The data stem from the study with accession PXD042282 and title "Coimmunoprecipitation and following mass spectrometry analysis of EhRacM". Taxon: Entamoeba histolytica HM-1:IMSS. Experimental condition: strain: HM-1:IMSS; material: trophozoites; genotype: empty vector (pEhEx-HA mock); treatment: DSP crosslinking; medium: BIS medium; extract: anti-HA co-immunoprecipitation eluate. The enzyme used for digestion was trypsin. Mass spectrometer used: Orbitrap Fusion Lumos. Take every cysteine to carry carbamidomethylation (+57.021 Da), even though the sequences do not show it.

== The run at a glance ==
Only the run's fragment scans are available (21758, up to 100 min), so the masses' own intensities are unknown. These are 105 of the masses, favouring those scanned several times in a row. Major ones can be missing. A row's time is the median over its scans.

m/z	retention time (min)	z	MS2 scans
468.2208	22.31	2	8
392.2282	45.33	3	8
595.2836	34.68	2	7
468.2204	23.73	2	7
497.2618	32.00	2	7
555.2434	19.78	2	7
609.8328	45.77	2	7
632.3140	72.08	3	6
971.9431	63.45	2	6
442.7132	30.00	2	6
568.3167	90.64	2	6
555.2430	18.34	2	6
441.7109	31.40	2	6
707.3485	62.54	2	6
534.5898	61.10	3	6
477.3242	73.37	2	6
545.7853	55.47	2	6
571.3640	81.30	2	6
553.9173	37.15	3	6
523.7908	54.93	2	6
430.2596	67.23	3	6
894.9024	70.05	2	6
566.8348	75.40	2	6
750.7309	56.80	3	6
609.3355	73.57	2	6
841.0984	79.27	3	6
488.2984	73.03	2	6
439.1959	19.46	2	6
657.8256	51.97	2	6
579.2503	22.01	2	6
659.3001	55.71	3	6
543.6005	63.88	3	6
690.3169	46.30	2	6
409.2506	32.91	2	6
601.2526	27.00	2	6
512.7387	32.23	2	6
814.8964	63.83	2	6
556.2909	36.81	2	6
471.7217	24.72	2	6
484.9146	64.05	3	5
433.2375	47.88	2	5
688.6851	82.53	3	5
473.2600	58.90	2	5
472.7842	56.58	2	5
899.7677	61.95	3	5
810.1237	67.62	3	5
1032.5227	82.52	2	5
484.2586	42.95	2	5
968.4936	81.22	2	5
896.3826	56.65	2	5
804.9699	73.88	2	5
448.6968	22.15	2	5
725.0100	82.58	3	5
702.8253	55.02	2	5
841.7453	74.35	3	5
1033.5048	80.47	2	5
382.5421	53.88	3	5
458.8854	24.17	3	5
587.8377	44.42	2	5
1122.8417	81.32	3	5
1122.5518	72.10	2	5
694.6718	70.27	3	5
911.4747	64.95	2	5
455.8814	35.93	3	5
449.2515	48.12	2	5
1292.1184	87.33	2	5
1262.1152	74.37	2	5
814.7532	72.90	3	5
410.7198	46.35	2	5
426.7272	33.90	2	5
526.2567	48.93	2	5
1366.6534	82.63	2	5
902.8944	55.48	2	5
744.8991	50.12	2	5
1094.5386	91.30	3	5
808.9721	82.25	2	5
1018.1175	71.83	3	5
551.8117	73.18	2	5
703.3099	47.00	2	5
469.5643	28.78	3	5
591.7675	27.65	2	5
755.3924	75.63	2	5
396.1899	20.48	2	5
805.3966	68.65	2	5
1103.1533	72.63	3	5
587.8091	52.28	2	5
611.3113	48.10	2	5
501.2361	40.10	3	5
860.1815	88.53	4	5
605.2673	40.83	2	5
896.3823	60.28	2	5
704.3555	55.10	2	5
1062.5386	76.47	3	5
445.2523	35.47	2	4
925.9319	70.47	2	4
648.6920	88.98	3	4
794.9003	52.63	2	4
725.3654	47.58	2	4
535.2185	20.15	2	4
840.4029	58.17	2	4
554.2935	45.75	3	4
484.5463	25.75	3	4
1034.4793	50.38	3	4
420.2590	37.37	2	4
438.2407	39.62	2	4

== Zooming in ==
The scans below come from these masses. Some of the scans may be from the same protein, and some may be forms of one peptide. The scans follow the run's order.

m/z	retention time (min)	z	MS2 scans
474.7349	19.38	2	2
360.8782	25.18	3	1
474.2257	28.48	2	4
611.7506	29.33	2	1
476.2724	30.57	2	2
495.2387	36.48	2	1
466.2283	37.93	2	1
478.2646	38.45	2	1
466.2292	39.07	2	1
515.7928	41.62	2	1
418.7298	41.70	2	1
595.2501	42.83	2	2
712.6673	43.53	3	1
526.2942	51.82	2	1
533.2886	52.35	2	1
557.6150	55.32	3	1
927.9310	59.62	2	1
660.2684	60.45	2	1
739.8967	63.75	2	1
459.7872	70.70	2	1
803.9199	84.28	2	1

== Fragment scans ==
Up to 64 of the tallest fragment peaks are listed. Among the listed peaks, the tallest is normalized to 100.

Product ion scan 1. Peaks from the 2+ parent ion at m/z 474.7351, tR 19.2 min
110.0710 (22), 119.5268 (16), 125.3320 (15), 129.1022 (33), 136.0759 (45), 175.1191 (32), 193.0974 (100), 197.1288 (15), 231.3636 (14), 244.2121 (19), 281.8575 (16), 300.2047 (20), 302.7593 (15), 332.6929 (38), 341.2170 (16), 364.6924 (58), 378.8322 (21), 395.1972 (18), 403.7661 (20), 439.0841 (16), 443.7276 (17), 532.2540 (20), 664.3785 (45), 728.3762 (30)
Matched peaks: 395.1972 y3 +TM(+15.99)K | 532.2540 y4 +H | 728.3762 y6 +PV | 364.6924 y6 2+ | 129.1022 y1-H2O | 664.3785 y6-CH4SO | 332.6929 y6-CH4SO 2+ | 193.0974 a2 | 197.1288 internal PV | 110.0710 imm H | 136.0759 imm Y
Sequence: GYPVHTM(+15.99)K, 0.90

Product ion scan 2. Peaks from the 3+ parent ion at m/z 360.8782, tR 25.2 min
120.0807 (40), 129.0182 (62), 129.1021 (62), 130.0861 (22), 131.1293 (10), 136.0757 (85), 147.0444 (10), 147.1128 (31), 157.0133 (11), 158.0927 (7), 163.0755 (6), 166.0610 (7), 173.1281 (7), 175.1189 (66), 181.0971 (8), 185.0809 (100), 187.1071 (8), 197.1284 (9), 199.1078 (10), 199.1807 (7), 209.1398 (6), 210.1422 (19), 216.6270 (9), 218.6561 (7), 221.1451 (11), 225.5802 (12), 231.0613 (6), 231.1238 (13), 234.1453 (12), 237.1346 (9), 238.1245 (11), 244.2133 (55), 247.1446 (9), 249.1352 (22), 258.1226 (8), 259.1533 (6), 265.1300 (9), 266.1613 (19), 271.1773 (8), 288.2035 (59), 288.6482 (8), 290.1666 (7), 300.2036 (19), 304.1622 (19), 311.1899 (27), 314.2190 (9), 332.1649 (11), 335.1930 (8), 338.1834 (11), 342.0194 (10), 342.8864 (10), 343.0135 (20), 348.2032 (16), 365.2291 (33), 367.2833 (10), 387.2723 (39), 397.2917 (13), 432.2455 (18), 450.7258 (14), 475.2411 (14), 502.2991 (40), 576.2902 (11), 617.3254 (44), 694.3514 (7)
Matched peaks: 175.1189 y1 +R | 288.2035 y2 +I | 387.2723 y3 +V | 502.2991 y4 +D | 617.3254 y5 +N(+0.98) | 266.1613 b2 +KH | 365.2291 b3 +V | 290.1666 b5 2+ +VN(+0.98) | 694.3514 b6 +D | 158.0927 y1-NH3 | 271.1773 y2-NH3 | 249.1352 b2-NH3 | 348.2032 b3-NH3
Sequence: KHVVN(+0.98)DVIR, 0.99

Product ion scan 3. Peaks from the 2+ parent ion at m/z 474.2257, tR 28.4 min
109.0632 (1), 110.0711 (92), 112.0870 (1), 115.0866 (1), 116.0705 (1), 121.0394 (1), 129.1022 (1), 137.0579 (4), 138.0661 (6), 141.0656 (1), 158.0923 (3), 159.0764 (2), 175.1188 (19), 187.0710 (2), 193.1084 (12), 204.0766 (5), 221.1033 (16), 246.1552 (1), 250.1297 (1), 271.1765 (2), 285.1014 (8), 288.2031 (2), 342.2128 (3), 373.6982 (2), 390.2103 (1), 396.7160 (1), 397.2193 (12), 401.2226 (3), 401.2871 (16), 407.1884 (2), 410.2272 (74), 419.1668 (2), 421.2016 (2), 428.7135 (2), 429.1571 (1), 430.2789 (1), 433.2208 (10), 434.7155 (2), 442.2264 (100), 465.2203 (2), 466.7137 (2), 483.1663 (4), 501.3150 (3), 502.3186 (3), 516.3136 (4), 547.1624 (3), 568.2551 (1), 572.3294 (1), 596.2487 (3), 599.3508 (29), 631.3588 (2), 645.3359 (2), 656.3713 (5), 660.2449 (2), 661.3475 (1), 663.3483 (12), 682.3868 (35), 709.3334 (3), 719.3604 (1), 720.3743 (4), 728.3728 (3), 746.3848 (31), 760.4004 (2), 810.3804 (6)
Matched peaks: 175.1188 y1 +R | 288.2031 y2 +L | 401.2871 y3 +L | 516.3136 y4 +D | 663.3483 y5 +M(+15.99) | 810.3804 y6 +M(+15.99) | 285.1014 b2 +HM(+15.99) | 547.1624 b4 +M(+15.99)D | 660.2449 b5 +L | 158.0923 y1-NH3 | 271.1765 y2-NH3 | 599.3508 y5-CH4SO | 645.3359 y5-H2O | 746.3848 y6-CH4SO | 221.1033 b2-CH4SO | 483.1663 b4-CH4SO | 596.2487 b5-CH4SO | 709.3334 b6-CH4SO | 442.2264 prec-CH4SO 2+ | 465.2203 prec-H2O 2+ | 110.0711 imm H | 112.0870 imm R-NH3
Sequence: HM(+15.99)M(+15.99)DLLR, 0.99

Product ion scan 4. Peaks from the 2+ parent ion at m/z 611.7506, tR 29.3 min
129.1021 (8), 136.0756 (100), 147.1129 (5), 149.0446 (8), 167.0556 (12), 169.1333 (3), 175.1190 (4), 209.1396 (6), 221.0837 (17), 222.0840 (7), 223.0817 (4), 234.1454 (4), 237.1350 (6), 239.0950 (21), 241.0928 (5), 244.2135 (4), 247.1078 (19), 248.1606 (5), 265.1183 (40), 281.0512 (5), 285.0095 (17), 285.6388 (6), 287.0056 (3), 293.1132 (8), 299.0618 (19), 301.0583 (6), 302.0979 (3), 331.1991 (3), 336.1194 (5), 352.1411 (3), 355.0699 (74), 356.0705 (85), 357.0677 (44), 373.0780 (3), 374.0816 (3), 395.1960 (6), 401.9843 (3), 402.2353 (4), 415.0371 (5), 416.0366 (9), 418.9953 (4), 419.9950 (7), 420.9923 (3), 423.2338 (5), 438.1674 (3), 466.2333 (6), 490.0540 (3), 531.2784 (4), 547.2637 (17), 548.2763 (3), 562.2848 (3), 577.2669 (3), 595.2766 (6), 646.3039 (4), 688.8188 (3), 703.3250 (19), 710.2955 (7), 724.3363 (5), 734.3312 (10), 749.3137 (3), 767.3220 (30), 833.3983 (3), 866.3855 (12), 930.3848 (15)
Matched peaks: 147.1129 y1 +K | 248.1606 y2 +T | 395.1960 y3 +M(+15.99) | 466.2333 y4 +A | 595.2766 y5 +E | 710.2955 y6 +D | 767.3220 y7 +G | 930.3848 y8 +Y | 293.1132 b2 +EY | 129.1021 y1-H2O | 331.1991 y3-CH4SO | 402.2353 y4-CH4SO | 531.2784 y5-CH4SO | 577.2669 y5-H2O | 646.3039 y6-CH4SO | 703.3250 y7-CH4SO | 749.3137 y7-H2O | 866.3855 y8-CH4SO | 438.1674 b3-H2O | 265.1183 a2 | 302.0979 internal GDE | 336.1194 internal YGD | 136.0756 imm Y
Sequence: EYYGDEAM(+15.99)TK, 0.99

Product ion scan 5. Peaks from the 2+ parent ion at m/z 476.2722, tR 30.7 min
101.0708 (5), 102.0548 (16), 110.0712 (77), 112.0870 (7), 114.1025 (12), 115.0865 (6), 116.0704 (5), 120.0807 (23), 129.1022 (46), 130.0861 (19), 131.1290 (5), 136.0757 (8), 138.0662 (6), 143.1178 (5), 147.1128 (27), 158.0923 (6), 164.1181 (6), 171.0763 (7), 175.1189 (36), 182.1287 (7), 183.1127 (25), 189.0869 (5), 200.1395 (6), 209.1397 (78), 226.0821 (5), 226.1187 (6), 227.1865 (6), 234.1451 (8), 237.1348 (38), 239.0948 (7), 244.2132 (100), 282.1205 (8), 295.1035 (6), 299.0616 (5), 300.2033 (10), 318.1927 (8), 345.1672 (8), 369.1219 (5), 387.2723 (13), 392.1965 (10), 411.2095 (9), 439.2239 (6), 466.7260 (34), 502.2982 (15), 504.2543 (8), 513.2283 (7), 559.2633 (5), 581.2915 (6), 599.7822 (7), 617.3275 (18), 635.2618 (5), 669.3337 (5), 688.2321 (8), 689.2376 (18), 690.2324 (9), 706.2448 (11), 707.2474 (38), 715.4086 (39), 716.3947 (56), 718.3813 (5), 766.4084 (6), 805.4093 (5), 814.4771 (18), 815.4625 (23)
Compared with scan 2, this peptide measures about 129.08 Da lighter. Recurring here: that scan's y1, y3 and y4.
Matched peaks: 175.1189 y1 +R | 387.2723 y3 +VI | 502.2982 y4 +D | 715.4086 y6 +VN | 814.4771 y7 +V | 237.1348 b2 +HV | 158.0923 y1-NH3 | 318.1927 b3-H2O | 209.1397 a2 | 110.0712 imm H | 112.0870 imm R-NH3
Sequence: HVVNDVIR, 0.99

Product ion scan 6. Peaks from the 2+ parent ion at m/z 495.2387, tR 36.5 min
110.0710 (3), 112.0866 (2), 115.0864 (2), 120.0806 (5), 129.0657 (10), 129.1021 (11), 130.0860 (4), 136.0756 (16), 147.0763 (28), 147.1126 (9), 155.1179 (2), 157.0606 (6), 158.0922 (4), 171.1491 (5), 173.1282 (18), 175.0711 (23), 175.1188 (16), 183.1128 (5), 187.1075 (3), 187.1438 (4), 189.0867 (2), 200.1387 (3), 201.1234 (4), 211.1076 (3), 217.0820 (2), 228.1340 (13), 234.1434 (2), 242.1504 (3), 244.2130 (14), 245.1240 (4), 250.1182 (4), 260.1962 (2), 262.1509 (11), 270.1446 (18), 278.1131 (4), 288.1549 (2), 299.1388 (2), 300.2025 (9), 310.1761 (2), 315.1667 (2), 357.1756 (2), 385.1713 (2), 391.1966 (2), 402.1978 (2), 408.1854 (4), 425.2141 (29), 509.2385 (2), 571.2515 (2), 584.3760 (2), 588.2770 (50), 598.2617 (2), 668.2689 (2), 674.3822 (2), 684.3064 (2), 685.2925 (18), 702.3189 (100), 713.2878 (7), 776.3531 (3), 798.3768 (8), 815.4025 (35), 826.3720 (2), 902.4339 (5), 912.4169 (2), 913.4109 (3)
Matched peaks: 175.1188 y1 +R | 262.1509 y2 +S | 425.2141 y3 +Y | 588.2770 y4 +Y | 702.3189 y5 +N | 815.4025 y6 +L | 902.4339 y7 +S | 175.0711 b2 +SS | 288.1549 b3 +L | 402.1978 b4 +N | 158.0922 y1-NH3 | 245.1240 y2-NH3 | 408.1854 y3-NH3 | 571.2515 y4-NH3 | 684.3064 y5-H2O | 685.2925 y5-NH3 | 798.3768 y6-NH3 | 157.0606 b2-H2O | 270.1446 b3-H2O | 385.1713 b4-NH3 | 147.0763 a2 | 173.1282 internal SL-CO | 183.1128 internal SL-H2O | 200.1387 internal LN-CO | 201.1234 internal SL | 228.1340 internal LN | 250.1182 internal NY-CO | 278.1131 internal NY | 315.1667 internal SLN | 391.1966 internal LNY | 112.0866 imm R-NH3 | 136.0756 imm Y
Sequence: SSLNYYSR, 0.99

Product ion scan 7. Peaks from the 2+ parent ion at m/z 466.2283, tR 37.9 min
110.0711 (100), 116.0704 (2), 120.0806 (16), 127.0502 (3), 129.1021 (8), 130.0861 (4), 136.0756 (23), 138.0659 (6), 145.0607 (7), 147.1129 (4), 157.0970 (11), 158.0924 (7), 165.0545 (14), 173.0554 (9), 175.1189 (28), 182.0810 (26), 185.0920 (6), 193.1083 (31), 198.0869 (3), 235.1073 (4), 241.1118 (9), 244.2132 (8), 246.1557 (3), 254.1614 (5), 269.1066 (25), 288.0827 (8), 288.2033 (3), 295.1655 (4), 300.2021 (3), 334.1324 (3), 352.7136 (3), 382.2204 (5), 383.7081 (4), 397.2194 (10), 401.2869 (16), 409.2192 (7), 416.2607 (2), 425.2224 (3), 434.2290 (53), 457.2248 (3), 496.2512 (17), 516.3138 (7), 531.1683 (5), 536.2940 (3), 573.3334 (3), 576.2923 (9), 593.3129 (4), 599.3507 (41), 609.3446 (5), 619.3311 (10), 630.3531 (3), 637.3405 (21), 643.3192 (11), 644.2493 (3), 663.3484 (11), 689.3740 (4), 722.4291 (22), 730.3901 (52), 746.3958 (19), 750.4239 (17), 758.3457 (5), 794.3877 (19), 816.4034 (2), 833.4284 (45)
Relative to scan 3, this peptide measures about 15.99 Da lighter. Recurring here: that scan's y1, y2, y3, y4 and y5. Shifted by that mass: scan 3's b2 to 269.1066, b4 to 531.1683, b5 to 644.2493, y6 to 794.3877.
Matched peaks: 175.1189 y1 +R | 288.2033 y2 +L | 401.2869 y3 +L | 516.3138 y4 +D | 663.3484 y5 +M(+15.99) | 794.3877 y6 +M | 269.1066 b2 +HM | 531.1683 b4 +M(+15.99)D | 644.2493 b5 +L | 158.0924 y1-NH3 | 599.3507 y5-CH4SO | 730.3901 y6-CH4SO | 241.1118 a2 | 434.2290 prec-CH4SO 2+ | 457.2248 prec-H2O 2+ | 110.0711 imm H
Sequence: HMM(+15.99)DLLR, 0.99

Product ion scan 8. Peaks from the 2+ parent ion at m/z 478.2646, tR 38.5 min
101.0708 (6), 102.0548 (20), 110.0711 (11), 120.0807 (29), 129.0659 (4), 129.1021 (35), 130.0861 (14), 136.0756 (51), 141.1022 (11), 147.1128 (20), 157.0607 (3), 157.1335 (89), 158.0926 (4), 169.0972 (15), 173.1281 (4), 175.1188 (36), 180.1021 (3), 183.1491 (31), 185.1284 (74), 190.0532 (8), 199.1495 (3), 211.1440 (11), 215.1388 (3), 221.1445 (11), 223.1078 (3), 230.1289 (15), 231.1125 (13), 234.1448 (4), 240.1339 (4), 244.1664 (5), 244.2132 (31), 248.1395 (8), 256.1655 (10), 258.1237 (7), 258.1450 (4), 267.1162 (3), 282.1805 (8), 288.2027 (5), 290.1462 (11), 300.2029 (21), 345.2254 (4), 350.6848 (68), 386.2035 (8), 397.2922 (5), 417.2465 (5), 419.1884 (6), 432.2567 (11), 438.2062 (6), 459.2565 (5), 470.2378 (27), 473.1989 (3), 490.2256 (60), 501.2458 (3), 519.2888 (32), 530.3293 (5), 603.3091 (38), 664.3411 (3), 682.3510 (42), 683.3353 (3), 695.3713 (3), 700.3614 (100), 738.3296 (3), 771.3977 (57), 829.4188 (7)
Matched peaks: 175.1188 y1 +R | 290.1462 y2 +D | 419.1884 y3 +E | 490.2256 y4 +A | 603.3091 y5 +I | 700.3614 y6 +P | 350.6848 y6 2+ | 771.3977 y7 +A | 386.2035 y7 2+ | 185.1284 b2 +AI | 256.1655 b3 +A | 158.0926 y1-NH3 | 473.1989 y4-NH3 | 682.3510 y6-H2O | 683.3353 y6-NH3 | 157.1335 a2 | 141.1022 internal AP-CO | 169.0972 internal AP | 183.1491 internal PI-CO | 211.1440 internal PI | 282.1805 internal IAP | 102.0548 imm E
Sequence: AIAPIAEDR, 0.99
Probable second peptide in the scan: QFYSSAVR (2+), giving 345.2254 y3 | 432.2567 y4 | 519.2888 y5 | 829.4188 y7

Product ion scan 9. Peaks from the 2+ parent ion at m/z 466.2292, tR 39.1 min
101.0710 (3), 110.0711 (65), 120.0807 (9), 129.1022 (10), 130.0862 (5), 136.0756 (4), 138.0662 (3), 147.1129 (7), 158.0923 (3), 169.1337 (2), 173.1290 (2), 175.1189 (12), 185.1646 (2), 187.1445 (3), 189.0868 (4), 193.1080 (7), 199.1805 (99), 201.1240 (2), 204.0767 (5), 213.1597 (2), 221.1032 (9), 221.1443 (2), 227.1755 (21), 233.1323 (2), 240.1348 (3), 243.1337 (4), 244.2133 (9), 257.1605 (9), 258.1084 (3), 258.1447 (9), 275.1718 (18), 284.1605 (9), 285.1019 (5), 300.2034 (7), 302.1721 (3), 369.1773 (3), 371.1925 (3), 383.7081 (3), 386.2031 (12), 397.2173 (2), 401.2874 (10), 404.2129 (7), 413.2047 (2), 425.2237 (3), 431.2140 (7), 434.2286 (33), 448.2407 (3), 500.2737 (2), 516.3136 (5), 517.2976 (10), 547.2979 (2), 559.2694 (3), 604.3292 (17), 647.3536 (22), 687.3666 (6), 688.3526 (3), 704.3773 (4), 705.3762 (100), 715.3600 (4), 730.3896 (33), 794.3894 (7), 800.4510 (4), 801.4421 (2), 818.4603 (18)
Same precursor as scan 7. A modification may sit on another residue here, which would move the fragments between the two sites. Shared peaks include that scan's y1, y3, y4 and y6.
Matched peaks: 175.1189 y1 +R | 401.2874 y3 +LL | 516.3136 y4 +D | 647.3536 y5 +M | 794.3894 y6 +M(+15.99) | 285.1019 b2 +HM(+15.99) | 158.0923 y1-NH3 | 730.3896 y6-CH4SO | 221.1032 b2-CH4SO | 434.2286 prec-CH4SO 2+ | 110.0711 imm H
Sequence: HM(+15.99)MDLLR, 0.99
Probable second peptide in the scan: IITSLEQK (2+), giving 147.1129 y1 | 227.1755 b2 | 275.1718 y2 | 404.2129 y3 | 517.2976 y4 | 604.3292 y5 | 705.3762 y6 | 818.4603 y7

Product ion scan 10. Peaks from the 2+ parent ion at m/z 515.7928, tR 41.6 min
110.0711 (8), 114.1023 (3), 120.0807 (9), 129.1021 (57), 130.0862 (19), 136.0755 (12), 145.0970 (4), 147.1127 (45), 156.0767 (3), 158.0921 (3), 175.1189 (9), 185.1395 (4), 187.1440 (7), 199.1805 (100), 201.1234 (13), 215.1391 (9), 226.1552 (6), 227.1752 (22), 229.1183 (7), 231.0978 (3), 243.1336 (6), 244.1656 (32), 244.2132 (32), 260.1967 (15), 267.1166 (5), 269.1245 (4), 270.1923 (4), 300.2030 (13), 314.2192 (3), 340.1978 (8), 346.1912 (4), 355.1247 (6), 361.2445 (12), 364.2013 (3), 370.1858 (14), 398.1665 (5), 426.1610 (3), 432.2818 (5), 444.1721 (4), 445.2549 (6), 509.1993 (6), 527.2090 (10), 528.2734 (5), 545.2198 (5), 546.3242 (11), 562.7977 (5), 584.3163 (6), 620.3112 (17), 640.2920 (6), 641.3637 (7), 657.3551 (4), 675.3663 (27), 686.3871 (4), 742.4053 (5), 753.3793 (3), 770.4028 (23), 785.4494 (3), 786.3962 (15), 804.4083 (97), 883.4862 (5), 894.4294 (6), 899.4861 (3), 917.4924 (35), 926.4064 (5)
Matched peaks: 147.1127 y1 +K | 260.1967 y2 +L | 361.2445 y3 +T | 432.2818 y4 +A | 546.3242 y5 +N | 675.3663 y6 +E | 804.4083 y7 +E | 917.4924 y8 +L | 227.1752 b2 +LL | 129.1021 y1-H2O | 130.0862 y1-NH3 | 657.3551 y6-H2O | 786.3962 y7-H2O | 899.4861 y8-H2O | 753.3793 b7-H2O | 199.1805 a2 | 187.1440 internal TL-CO | 215.1391 internal TL | 243.1336 internal LE | 444.1721 internal EENA
Sequence: LLEENATLK, 0.99

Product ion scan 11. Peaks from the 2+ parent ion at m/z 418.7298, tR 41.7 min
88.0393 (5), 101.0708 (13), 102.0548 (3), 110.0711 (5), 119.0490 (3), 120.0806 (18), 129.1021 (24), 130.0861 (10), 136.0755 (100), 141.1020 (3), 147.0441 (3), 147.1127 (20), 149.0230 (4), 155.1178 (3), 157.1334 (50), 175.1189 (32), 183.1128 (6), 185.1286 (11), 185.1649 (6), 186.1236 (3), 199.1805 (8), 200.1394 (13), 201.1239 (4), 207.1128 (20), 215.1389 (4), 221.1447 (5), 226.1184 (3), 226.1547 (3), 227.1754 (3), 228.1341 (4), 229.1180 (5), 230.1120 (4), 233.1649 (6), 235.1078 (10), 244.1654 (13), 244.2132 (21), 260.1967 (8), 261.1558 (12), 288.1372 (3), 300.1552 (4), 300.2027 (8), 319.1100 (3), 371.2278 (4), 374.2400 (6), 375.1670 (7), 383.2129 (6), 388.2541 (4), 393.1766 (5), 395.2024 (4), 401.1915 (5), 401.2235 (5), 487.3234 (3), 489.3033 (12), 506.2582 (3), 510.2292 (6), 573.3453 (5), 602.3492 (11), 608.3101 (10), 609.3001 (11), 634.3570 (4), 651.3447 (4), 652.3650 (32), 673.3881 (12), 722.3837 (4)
Matched peaks: 147.1127 y1 +K | 261.1558 y2 +N | 374.2400 y3 +L | 487.3234 y4 +I | 244.1654 y4 2+ | 602.3492 y5 +D | 673.3881 y6 +A | 235.1078 b2 +YA | 129.1021 y1-H2O | 130.0861 y1-NH3 | 207.1128 a2 | 300.1552 internal ADI | 88.0393 imm D | 136.0755 imm Y
Sequence: YADILNK, 0.99

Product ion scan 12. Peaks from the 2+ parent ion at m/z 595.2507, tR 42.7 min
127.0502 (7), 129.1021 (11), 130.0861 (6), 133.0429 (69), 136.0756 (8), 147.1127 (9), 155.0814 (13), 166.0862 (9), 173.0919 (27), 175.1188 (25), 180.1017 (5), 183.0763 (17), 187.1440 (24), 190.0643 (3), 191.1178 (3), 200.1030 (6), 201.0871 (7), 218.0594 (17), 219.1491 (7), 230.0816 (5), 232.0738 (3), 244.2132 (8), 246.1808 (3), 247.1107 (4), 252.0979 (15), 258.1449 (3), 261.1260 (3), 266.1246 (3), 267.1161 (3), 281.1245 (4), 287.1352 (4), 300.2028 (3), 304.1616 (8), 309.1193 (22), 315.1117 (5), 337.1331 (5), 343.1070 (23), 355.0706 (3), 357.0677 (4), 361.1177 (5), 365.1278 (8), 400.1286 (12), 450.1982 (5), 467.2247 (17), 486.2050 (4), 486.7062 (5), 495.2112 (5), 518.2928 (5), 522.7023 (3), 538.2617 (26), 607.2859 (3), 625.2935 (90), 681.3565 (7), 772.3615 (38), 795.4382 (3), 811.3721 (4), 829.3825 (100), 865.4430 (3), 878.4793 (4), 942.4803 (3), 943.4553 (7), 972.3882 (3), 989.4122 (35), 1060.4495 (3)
Matched peaks: 175.1188 y1 +R | 304.1616 y2 +E | 467.2247 y3 +Y | 538.2617 y4 +A | 625.2935 y5 +S | 772.3615 y6 +F | 829.3825 y7 +G | 989.4122 y8 +C | 495.2112 y8 2+ | 1060.4495 y9 +A | 201.0871 b2 +EA | 361.1177 b3 +C | 287.1352 y2-NH3 | 450.1982 y3-NH3 | 607.2859 y5-H2O | 811.3721 y7-H2O | 972.3882 y8-NH3 | 486.2050 y8-H2O 2+ | 183.0763 b2-H2O | 343.1070 b3-H2O | 400.1286 b4-H2O | 173.0919 a2 | 190.0643 internal CG-CO | 218.0594 internal CG | 232.0738 internal AC | 365.1278 internal CGF | 133.0429 imm C(cam) | 136.0756 imm Y
Sequence: EACGFSAYER, 0.99

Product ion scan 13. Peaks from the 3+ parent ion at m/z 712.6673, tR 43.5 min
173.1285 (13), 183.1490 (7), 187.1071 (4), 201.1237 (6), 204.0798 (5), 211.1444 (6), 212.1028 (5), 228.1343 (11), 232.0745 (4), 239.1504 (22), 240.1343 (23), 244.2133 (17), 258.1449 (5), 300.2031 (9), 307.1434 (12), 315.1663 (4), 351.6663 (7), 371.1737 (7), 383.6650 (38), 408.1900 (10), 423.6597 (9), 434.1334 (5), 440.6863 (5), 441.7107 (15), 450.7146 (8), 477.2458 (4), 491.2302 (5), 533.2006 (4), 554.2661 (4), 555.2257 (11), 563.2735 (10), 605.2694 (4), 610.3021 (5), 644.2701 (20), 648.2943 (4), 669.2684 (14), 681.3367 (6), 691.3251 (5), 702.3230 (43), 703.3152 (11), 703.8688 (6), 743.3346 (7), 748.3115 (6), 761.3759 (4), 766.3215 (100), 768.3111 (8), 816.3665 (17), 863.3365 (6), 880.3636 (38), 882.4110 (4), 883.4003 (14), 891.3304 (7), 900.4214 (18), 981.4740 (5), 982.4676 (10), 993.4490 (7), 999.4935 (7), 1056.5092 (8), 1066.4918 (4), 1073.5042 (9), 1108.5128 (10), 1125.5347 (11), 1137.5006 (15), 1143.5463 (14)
Matched peaks: 307.1434 y2 +CK | 408.1900 y3 +T | 555.2257 y4 +M(+15.99) | 669.2684 y5 +N | 766.3215 y6 +P | 383.6650 y6 2+ | 880.3636 y7 +N | 440.6863 y7 2+ | 993.4490 y8 +L | 1137.5006 y10 +GS | 900.4214 b8 | 450.7146 b8 2+ | 999.4935 b9 +V | 1056.5092 b10 +G | 1143.5463 b11 +S | 491.2302 y4-CH4SO | 605.2694 y5-CH4SO | 702.3230 y6-CH4SO | 748.3115 y6-H2O | 351.6663 y6-CH4SO 2+ | 816.3665 y7-CH4SO | 863.3365 y7-NH3 | 1073.5042 y10-CH4SO | 239.1504 b2-H2O | 240.1343 b2-NH3 | 610.3021 b5-NH3 | 681.3367 b6-NH3 | 882.4110 b8-H2O | 883.4003 b8-NH3 | 441.7107 b8-H2O 2+ | 981.4740 b9-H2O | 982.4676 b9-NH3 | 1125.5347 b11-H2O | 563.2735 b11-H2O 2+ | 173.1285 internal SL-CO | 183.1490 internal PL-CO | 201.1237 internal SL | 204.0798 internal CA-CO | 211.1444 internal PL | 212.1028 internal NP | 228.1343 internal LN | 232.0745 internal CA | 258.1449 internal GSL | 315.1663 internal SLN | 371.1737 internal PLC | 434.1334 internal CASD | 644.2701 internal PLCASD
Sequence: QKPLCASDVGSLNPNM(+15.99)TCK, 0.99

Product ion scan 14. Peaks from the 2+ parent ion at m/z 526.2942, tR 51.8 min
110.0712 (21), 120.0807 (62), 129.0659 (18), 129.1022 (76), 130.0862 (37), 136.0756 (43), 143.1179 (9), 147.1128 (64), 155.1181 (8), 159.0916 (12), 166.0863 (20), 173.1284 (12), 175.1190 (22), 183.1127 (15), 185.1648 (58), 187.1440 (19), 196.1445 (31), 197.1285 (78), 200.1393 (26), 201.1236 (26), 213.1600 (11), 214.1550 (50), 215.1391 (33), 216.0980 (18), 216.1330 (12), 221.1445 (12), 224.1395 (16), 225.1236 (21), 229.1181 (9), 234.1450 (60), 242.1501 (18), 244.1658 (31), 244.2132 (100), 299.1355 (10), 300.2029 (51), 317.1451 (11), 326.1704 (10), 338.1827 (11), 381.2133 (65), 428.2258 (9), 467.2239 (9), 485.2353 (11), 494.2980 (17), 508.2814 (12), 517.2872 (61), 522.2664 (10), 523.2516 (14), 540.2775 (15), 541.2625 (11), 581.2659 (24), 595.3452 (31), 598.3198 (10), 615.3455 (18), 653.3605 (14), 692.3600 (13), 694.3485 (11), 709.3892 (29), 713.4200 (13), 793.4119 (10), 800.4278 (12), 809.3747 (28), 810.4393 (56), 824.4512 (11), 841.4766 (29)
Matched peaks: 147.1128 y1 +K | 234.1450 y2 +S | 381.2133 y3 +F | 494.2980 y4 +I | 595.3452 y5 +T | 709.3892 y6 +N | 810.4393 y7 +T | 242.1501 b2 +QL | 129.1022 y1-H2O | 130.0862 y1-NH3 | 216.1330 y2-H2O | 692.3600 y6-NH3 | 793.4119 y7-NH3 | 224.1395 b2-H2O | 225.1236 b2-NH3 | 326.1704 b3-NH3 | 540.2775 b5-H2O | 541.2625 b5-NH3 | 653.3605 b6-H2O | 800.4278 b7-H2O | 214.1550 a2 | 517.2872 prec-H2O 2+ | 187.1440 internal LT-CO | 197.1285 internal LT-H2O | 215.1391 internal LT | 216.0980 internal TN | 299.1355 internal TNT-H2O | 317.1451 internal TNT | 120.0807 imm F
Sequence: QLTNTIFSK, 0.99

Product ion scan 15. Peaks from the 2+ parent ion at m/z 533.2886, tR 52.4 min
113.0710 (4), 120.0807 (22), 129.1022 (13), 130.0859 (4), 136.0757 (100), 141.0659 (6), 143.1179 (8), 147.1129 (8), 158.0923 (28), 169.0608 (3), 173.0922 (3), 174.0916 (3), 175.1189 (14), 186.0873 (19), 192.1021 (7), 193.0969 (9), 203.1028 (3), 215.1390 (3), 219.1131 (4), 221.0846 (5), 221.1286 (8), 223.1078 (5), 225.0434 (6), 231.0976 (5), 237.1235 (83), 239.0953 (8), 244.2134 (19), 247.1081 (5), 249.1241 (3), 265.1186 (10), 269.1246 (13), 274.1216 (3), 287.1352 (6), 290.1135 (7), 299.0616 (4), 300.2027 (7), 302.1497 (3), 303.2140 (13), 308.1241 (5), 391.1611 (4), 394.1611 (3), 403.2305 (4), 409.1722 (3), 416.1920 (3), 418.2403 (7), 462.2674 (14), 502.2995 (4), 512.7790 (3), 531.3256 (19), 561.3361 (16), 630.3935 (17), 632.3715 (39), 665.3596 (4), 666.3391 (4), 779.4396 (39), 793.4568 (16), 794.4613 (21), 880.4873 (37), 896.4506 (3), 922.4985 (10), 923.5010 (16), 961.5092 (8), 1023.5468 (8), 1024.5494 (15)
Matched peaks: 175.1189 y1 +R | 462.2674 y4 +SSL | 561.3361 y5 +V | 632.3715 y6 +A | 779.4396 y7 +F | 880.4873 y8 +T | 186.0873 b2 +NA | 287.1352 b3 +T | 169.0608 b2-NH3 | 269.1246 b3-H2O | 416.1920 b4-H2O | 158.0923 a2 | 120.0807 imm F
Sequence: NATFAVSSLR, 0.99
Probable second peptide in the scan: TYGSYTEYVIDRK (3+), giving 147.1129 y1 | 265.1186 b2 | 303.2140 y2 | 409.1722 b4 | 418.2403 y3 | 531.3256 y4 | 630.3935 y5 | 793.4568 y6 | 922.4985 y7 | 1023.5468 y8

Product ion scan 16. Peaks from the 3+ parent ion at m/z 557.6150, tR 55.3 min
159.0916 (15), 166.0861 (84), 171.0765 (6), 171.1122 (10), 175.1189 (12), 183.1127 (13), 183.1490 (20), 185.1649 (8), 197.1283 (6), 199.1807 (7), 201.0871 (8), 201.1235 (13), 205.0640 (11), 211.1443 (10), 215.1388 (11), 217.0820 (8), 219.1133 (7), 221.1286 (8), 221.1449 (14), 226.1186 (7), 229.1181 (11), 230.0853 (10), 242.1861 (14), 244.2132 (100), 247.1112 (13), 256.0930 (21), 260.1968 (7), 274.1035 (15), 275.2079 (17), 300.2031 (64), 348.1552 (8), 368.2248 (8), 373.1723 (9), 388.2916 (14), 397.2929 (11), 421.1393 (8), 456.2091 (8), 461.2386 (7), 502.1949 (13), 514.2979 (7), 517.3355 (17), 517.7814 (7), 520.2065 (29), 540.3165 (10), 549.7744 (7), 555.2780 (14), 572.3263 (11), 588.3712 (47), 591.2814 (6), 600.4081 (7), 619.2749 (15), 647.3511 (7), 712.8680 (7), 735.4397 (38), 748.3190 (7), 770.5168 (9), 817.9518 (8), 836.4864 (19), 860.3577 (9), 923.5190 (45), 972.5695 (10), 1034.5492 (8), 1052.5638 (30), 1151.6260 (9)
Matched peaks: 275.2079 y2 +KK | 388.2916 y3 +L | 517.3355 y4 +E | 588.3712 y5 +A | 735.4397 y6 +F | 368.2248 y6 2+ | 836.4864 y7 +T | 923.5190 y8 +S | 1052.5638 y9 +E | 1151.6260 y10 +V | 712.8680 y13 2+ +GSE | 247.1112 b2 +VM(+15.99) | 520.2065 b5 +GSE | 619.2749 b6 +V | 748.3190 b7 +E | 1034.5492 y9-H2O | 517.7814 y9-H2O 2+ | 183.1127 b2-CH4SO | 456.2091 b5-CH4SO | 502.1949 b5-H2O | 555.2780 b6-CH4SO | 219.1133 a2 | 591.2814 a6 | 256.0930 internal GSE-H2O | 274.1035 internal GSE | 348.1552 internal FAE | 373.1723 internal GSEV | 421.1393 internal M(+15.99)GSE | 461.2386 internal FAEL
Sequence: VM(+15.99)GSEVESTFAELKK, 0.99

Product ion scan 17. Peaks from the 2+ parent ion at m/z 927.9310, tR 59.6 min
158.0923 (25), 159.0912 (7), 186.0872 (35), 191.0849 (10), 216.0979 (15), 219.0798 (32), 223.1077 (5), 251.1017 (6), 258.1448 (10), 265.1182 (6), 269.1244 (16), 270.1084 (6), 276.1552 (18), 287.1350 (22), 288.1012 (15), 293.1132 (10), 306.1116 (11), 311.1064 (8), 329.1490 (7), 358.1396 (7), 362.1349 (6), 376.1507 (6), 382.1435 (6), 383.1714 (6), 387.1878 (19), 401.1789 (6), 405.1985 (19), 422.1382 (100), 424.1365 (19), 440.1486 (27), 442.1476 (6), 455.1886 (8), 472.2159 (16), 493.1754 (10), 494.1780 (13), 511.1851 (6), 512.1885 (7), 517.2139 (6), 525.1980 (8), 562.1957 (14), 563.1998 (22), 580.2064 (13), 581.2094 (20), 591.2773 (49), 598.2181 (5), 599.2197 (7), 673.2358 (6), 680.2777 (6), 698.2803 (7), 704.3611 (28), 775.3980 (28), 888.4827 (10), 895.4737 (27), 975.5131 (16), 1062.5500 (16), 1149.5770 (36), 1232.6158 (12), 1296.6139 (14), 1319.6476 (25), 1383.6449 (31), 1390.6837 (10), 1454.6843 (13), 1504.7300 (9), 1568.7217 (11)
Matched peaks: 276.1552 y2 +EK | 405.1985 y3 +E | 591.2773 y4 +W | 704.3611 y5 +L | 775.3980 y6 +A | 888.4827 y7 +L | 975.5131 y8 +S | 1062.5500 y9 +S | 1149.5770 y10 +S | 1296.6139 y11 +M(+15.99) | 1383.6449 y12 +S | 1454.6843 y13 +A | 1568.7217 y14 +N | 186.0872 b2 +NA | 287.1350 b3 +T | 401.1789 b4 +N | 472.2159 b5 +A | 258.1448 y2-H2O | 387.1878 y3-H2O | 1232.6158 y11-CH4SO | 1319.6476 y12-CH4SO | 1390.6837 y13-CH4SO | 1504.7300 y14-CH4SO | 269.1244 b3-H2O | 270.1084 b3-NH3 | 383.1714 b4-H2O | 455.1886 b5-NH3 | 158.0923 a2 | 216.0979 internal TN | 288.1012 internal ASM(+15.99)-H2O | 306.1116 internal ASM(+15.99) | 159.0912 imm W
Sequence: NATNASM(+15.99)SSSLALWEEK, 0.99

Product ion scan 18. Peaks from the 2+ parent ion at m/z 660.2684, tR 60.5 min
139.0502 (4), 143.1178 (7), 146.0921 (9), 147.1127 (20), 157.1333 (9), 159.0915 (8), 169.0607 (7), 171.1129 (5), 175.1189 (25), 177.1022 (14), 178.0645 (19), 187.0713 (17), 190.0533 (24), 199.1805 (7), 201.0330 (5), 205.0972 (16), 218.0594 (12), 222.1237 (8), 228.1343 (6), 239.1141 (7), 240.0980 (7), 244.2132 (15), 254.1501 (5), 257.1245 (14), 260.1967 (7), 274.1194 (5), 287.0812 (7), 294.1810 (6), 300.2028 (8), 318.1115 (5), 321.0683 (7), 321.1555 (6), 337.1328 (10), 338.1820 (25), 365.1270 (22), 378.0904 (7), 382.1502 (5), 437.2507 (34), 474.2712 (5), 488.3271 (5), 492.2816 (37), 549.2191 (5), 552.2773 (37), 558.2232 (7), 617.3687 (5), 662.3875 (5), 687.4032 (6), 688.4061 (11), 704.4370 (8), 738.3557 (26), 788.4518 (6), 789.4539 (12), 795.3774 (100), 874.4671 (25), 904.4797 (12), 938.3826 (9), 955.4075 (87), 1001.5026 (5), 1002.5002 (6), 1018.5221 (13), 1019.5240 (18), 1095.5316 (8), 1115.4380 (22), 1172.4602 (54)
Matched peaks: 175.1189 y1 +R | 338.1820 y2 +Y | 437.2507 y3 +V | 552.2773 y4 +D | 738.3557 y5 +W | 795.3774 y6 +G | 955.4075 y7 +C | 1115.4380 y8 +C | 558.2232 y8 2+ | 1172.4602 y9 +G | 205.0972 b2 +FG | 365.1270 b3 +C | 321.1555 y2-NH3 | 938.3826 y7-NH3 | 549.2191 y8-H2O 2+ | 177.1022 a2 | 337.1328 a3 | 218.0594 internal GC | 321.0683 internal CC | 378.0904 internal GCC | 159.0915 imm W
Sequence: FGCCGWDVYR, 0.99

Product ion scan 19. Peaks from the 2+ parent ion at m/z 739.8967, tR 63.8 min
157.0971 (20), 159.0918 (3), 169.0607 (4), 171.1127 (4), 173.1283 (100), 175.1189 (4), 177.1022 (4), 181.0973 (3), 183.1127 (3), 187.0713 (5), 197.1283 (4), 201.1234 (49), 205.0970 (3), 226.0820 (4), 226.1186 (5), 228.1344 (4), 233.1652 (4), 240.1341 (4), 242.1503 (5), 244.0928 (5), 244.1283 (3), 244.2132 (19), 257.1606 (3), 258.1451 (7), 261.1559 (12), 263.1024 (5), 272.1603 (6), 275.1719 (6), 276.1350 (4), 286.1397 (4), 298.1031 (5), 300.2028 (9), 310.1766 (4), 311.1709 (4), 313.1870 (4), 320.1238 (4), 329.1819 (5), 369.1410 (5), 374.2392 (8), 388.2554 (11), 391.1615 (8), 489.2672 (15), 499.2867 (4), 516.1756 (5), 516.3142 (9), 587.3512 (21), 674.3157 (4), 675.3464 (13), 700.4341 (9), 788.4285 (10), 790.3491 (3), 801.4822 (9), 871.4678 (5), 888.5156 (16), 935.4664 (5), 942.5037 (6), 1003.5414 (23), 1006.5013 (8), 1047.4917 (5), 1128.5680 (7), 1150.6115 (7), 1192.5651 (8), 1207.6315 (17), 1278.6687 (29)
Matched peaks: 275.1719 y2 +QK | 388.2554 y3 +L | 516.3142 y4 +Q | 587.3512 y5 +A | 700.4341 y6 +I | 801.4822 y7 +T | 888.5156 y8 +S | 1003.5414 y9 +D | 1150.6115 y10 +F | 1207.6315 y11 +G | 1278.6687 y12 +A | 201.1234 b2 +TV | 272.1603 b3 +A | 329.1819 b4 +G | 257.1606 y2-H2O | 258.1451 y2-NH3 | 499.2867 y4-NH3 | 183.1127 b2-H2O | 311.1709 b4-H2O | 173.1283 a2 | 171.1127 internal VA | 177.1022 internal GF-CO | 205.0970 internal GF | 228.1344 internal VAG | 242.1503 internal QL | 263.1024 internal FD | 276.1350 internal AGF | 313.1870 internal IAQ | 320.1238 internal GFD | 391.1615 internal AGFD
Sequence: TVAGFDSTIAQLQK, 0.99
Probable second peptide in the scan: GVEGEAM(+15.99)LWDLNK (2+), giving 157.0971 b2 | 261.1559 y2 | 286.1397 b3 | 374.2392 y3 | 489.2672 y4 | 675.3464 y5 | 788.4285 y6 | 935.4664 y7 | 1006.5013 y8 | 1192.5651 y10

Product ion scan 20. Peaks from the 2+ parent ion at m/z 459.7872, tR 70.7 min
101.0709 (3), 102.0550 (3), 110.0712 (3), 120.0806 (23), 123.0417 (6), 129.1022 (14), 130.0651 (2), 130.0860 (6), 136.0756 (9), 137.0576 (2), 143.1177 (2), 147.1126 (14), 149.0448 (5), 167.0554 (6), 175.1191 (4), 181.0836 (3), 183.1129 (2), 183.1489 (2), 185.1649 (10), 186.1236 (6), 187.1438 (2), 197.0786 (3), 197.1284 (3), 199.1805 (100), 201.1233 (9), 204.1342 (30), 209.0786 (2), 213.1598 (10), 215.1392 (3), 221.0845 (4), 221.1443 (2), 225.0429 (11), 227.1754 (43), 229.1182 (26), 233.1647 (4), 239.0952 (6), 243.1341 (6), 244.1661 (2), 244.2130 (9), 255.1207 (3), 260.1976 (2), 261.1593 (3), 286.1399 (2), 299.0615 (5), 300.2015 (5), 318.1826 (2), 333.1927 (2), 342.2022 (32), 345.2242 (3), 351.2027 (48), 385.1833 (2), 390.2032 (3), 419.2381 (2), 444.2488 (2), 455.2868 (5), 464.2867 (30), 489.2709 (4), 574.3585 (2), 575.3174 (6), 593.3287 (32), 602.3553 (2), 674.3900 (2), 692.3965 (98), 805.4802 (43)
Matched peaks: 147.1126 y1 +K | 204.1342 y2 +G | 351.2027 y3 +F | 464.2867 y4 +L | 593.3287 y5 +E | 692.3965 y6 +V | 805.4802 y7 +L | 227.1754 b2 +IL | 455.2868 b4 +VE | 129.1022 y1-H2O | 130.0860 y1-NH3 | 186.1236 y2-H2O | 333.1927 y3-H2O | 575.3174 y5-H2O | 674.3900 y6-H2O | 199.1805 a2 | 185.1649 internal LV-CO | 201.1233 internal VE-CO | 213.1598 internal LV | 215.1392 internal EL-CO | 229.1182 internal VE | 233.1647 internal LF-CO | 243.1341 internal EL | 261.1593 internal LF | 318.1826 internal LFG | 342.2022 internal LVE | 390.2032 internal ELF | 489.2709 internal VELF | 102.0550 imm E | 120.0806 imm F
Sequence: ILVELFGK, 0.99

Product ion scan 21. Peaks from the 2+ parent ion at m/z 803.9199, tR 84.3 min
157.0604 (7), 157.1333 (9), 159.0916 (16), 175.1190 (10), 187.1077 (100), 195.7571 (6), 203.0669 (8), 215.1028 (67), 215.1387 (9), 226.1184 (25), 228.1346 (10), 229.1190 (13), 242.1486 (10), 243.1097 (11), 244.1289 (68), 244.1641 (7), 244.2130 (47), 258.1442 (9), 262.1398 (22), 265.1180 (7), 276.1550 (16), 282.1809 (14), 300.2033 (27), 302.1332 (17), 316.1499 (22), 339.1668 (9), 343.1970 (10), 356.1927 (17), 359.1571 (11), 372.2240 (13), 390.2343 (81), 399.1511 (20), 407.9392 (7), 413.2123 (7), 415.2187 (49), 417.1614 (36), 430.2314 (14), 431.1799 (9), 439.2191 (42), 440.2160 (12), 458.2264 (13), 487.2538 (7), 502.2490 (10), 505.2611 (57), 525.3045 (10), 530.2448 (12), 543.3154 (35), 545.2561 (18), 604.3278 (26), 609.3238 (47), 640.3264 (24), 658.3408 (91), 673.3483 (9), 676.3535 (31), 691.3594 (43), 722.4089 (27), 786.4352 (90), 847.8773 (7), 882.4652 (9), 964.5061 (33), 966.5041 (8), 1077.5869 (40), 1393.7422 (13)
Matched peaks: 276.1550 y2 +EK | 439.2191 y3 +Y | 609.3238 y5 +GI | 722.4089 y6 +I | 964.5061 y8 +NQ | 1077.5869 y9 +L | 215.1028 b2 +DV | 302.1332 b3 +S | 417.1614 b4 +D | 530.2448 b5 +I | 258.1442 y2-H2O | 399.1511 b4-H2O | 187.1077 a2 | 502.2490 a5 | 316.1499 internal SDI | 356.1927 internal LNQ | 413.2123 internal NQIG | 415.2187 internal VSDI
Sequence: DVSDILNQIGIYEK, 0.99

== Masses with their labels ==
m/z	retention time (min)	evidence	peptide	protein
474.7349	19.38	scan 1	GYPVHTM(+15.99)K	60S ribosomal protein L36, putative (C4LZH1)
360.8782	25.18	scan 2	KHVVN(+0.98)DVIR	60S ribosomal protein L36, putative (C4LZH1)
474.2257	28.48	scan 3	HM(+15.99)M(+15.99)DLLR	60S ribosomal protein L36, putative (C4LZH1)
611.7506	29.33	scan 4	EYYGDEAM(+15.99)TK	Long-chain-fatty-acid--CoA ligase, putative (C4LSF2)
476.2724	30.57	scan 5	HVVNDVIR	60S ribosomal protein L36, putative (C4LZH1)
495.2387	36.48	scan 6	SSLNYYSR	Tetraspanin family protein (C4LUK2)
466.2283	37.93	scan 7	HMM(+15.99)DLLR	60S ribosomal protein L36, putative (C4LZH1)
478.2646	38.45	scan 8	AIAPIAEDR	Diaphanous protein, homolog 1, putative (C4M1G6)
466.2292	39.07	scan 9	HM(+15.99)MDLLR	60S ribosomal protein L36, putative (C4LZH1)
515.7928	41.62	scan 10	LLEENATLK	Diaphanous protein, homolog 1, putative (C4M1G6)
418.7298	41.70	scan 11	YADILNK	Long-chain-fatty-acid--CoA ligase, putative (C4LSF2)
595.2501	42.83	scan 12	EACGFSAYER	60S ribosomal protein L36, putative (C4LZH1)
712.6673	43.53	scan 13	QKPLCASDVGSLNPNM(+15.99)TCK	Tetraspanin family protein (C4LUK2)
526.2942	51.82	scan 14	QLTNTIFSK	Diaphanous protein, homolog 1, putative (C4M1G6)
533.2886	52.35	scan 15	NATFAVSSLR	Diaphanous protein, homolog 1, putative (C4M1G6)
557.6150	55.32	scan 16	VM(+15.99)GSEVESTFAELKK	Diaphanous protein, homolog 1, putative (C4M1G6)
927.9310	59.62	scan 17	NATNASM(+15.99)SSSLALWEEK	Tetraspanin family protein (C4LUK2)
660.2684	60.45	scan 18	FGCCGWDVYR	Tetraspanin family protein (C4LUK2)
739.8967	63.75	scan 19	TVAGFDSTIAQLQK	Diaphanous protein, homolog 1, putative (C4M1G6)
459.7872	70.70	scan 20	ILVELFGK	Diaphanous protein, homolog 1, putative (C4M1G6)
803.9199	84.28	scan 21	DVSDILNQIGIYEK	Diaphanous protein, homolog 1, putative (C4M1G6)

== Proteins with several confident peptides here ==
- Scans 1, 2, 3, 5, 7, 9 and 12: 5 peptides of 60S ribosomal protein L36, putative (EHI_124330, C4LZH1). These scans cover residues 12-19 and 31-56 of its 104 residues.
- Scans 4 and 11: 2 peptides of Long-chain-fatty-acid--CoA ligase, putative (EHI_153720, C4LSF2). These scans cover residues 470-479 and 642-648 of its 658 residues.
- Scans 6, 13, 17 and 18: 4 peptides of Tetraspanin family protein (EHI_022890, C4LUK2). These scans cover residues 43-50 and 113-158 of its 206 residues.
- Scans 8, 10, 14, 15, 16, 19, 20 and 21: 8 peptides of Diaphanous protein, homolog 1, putative (EHI_192460, C4M1G6). These scans cover residues 118-127, 189-197, 257-264, 321-334, 451-459, 738-746 and 997-1025 of its 1212 residues.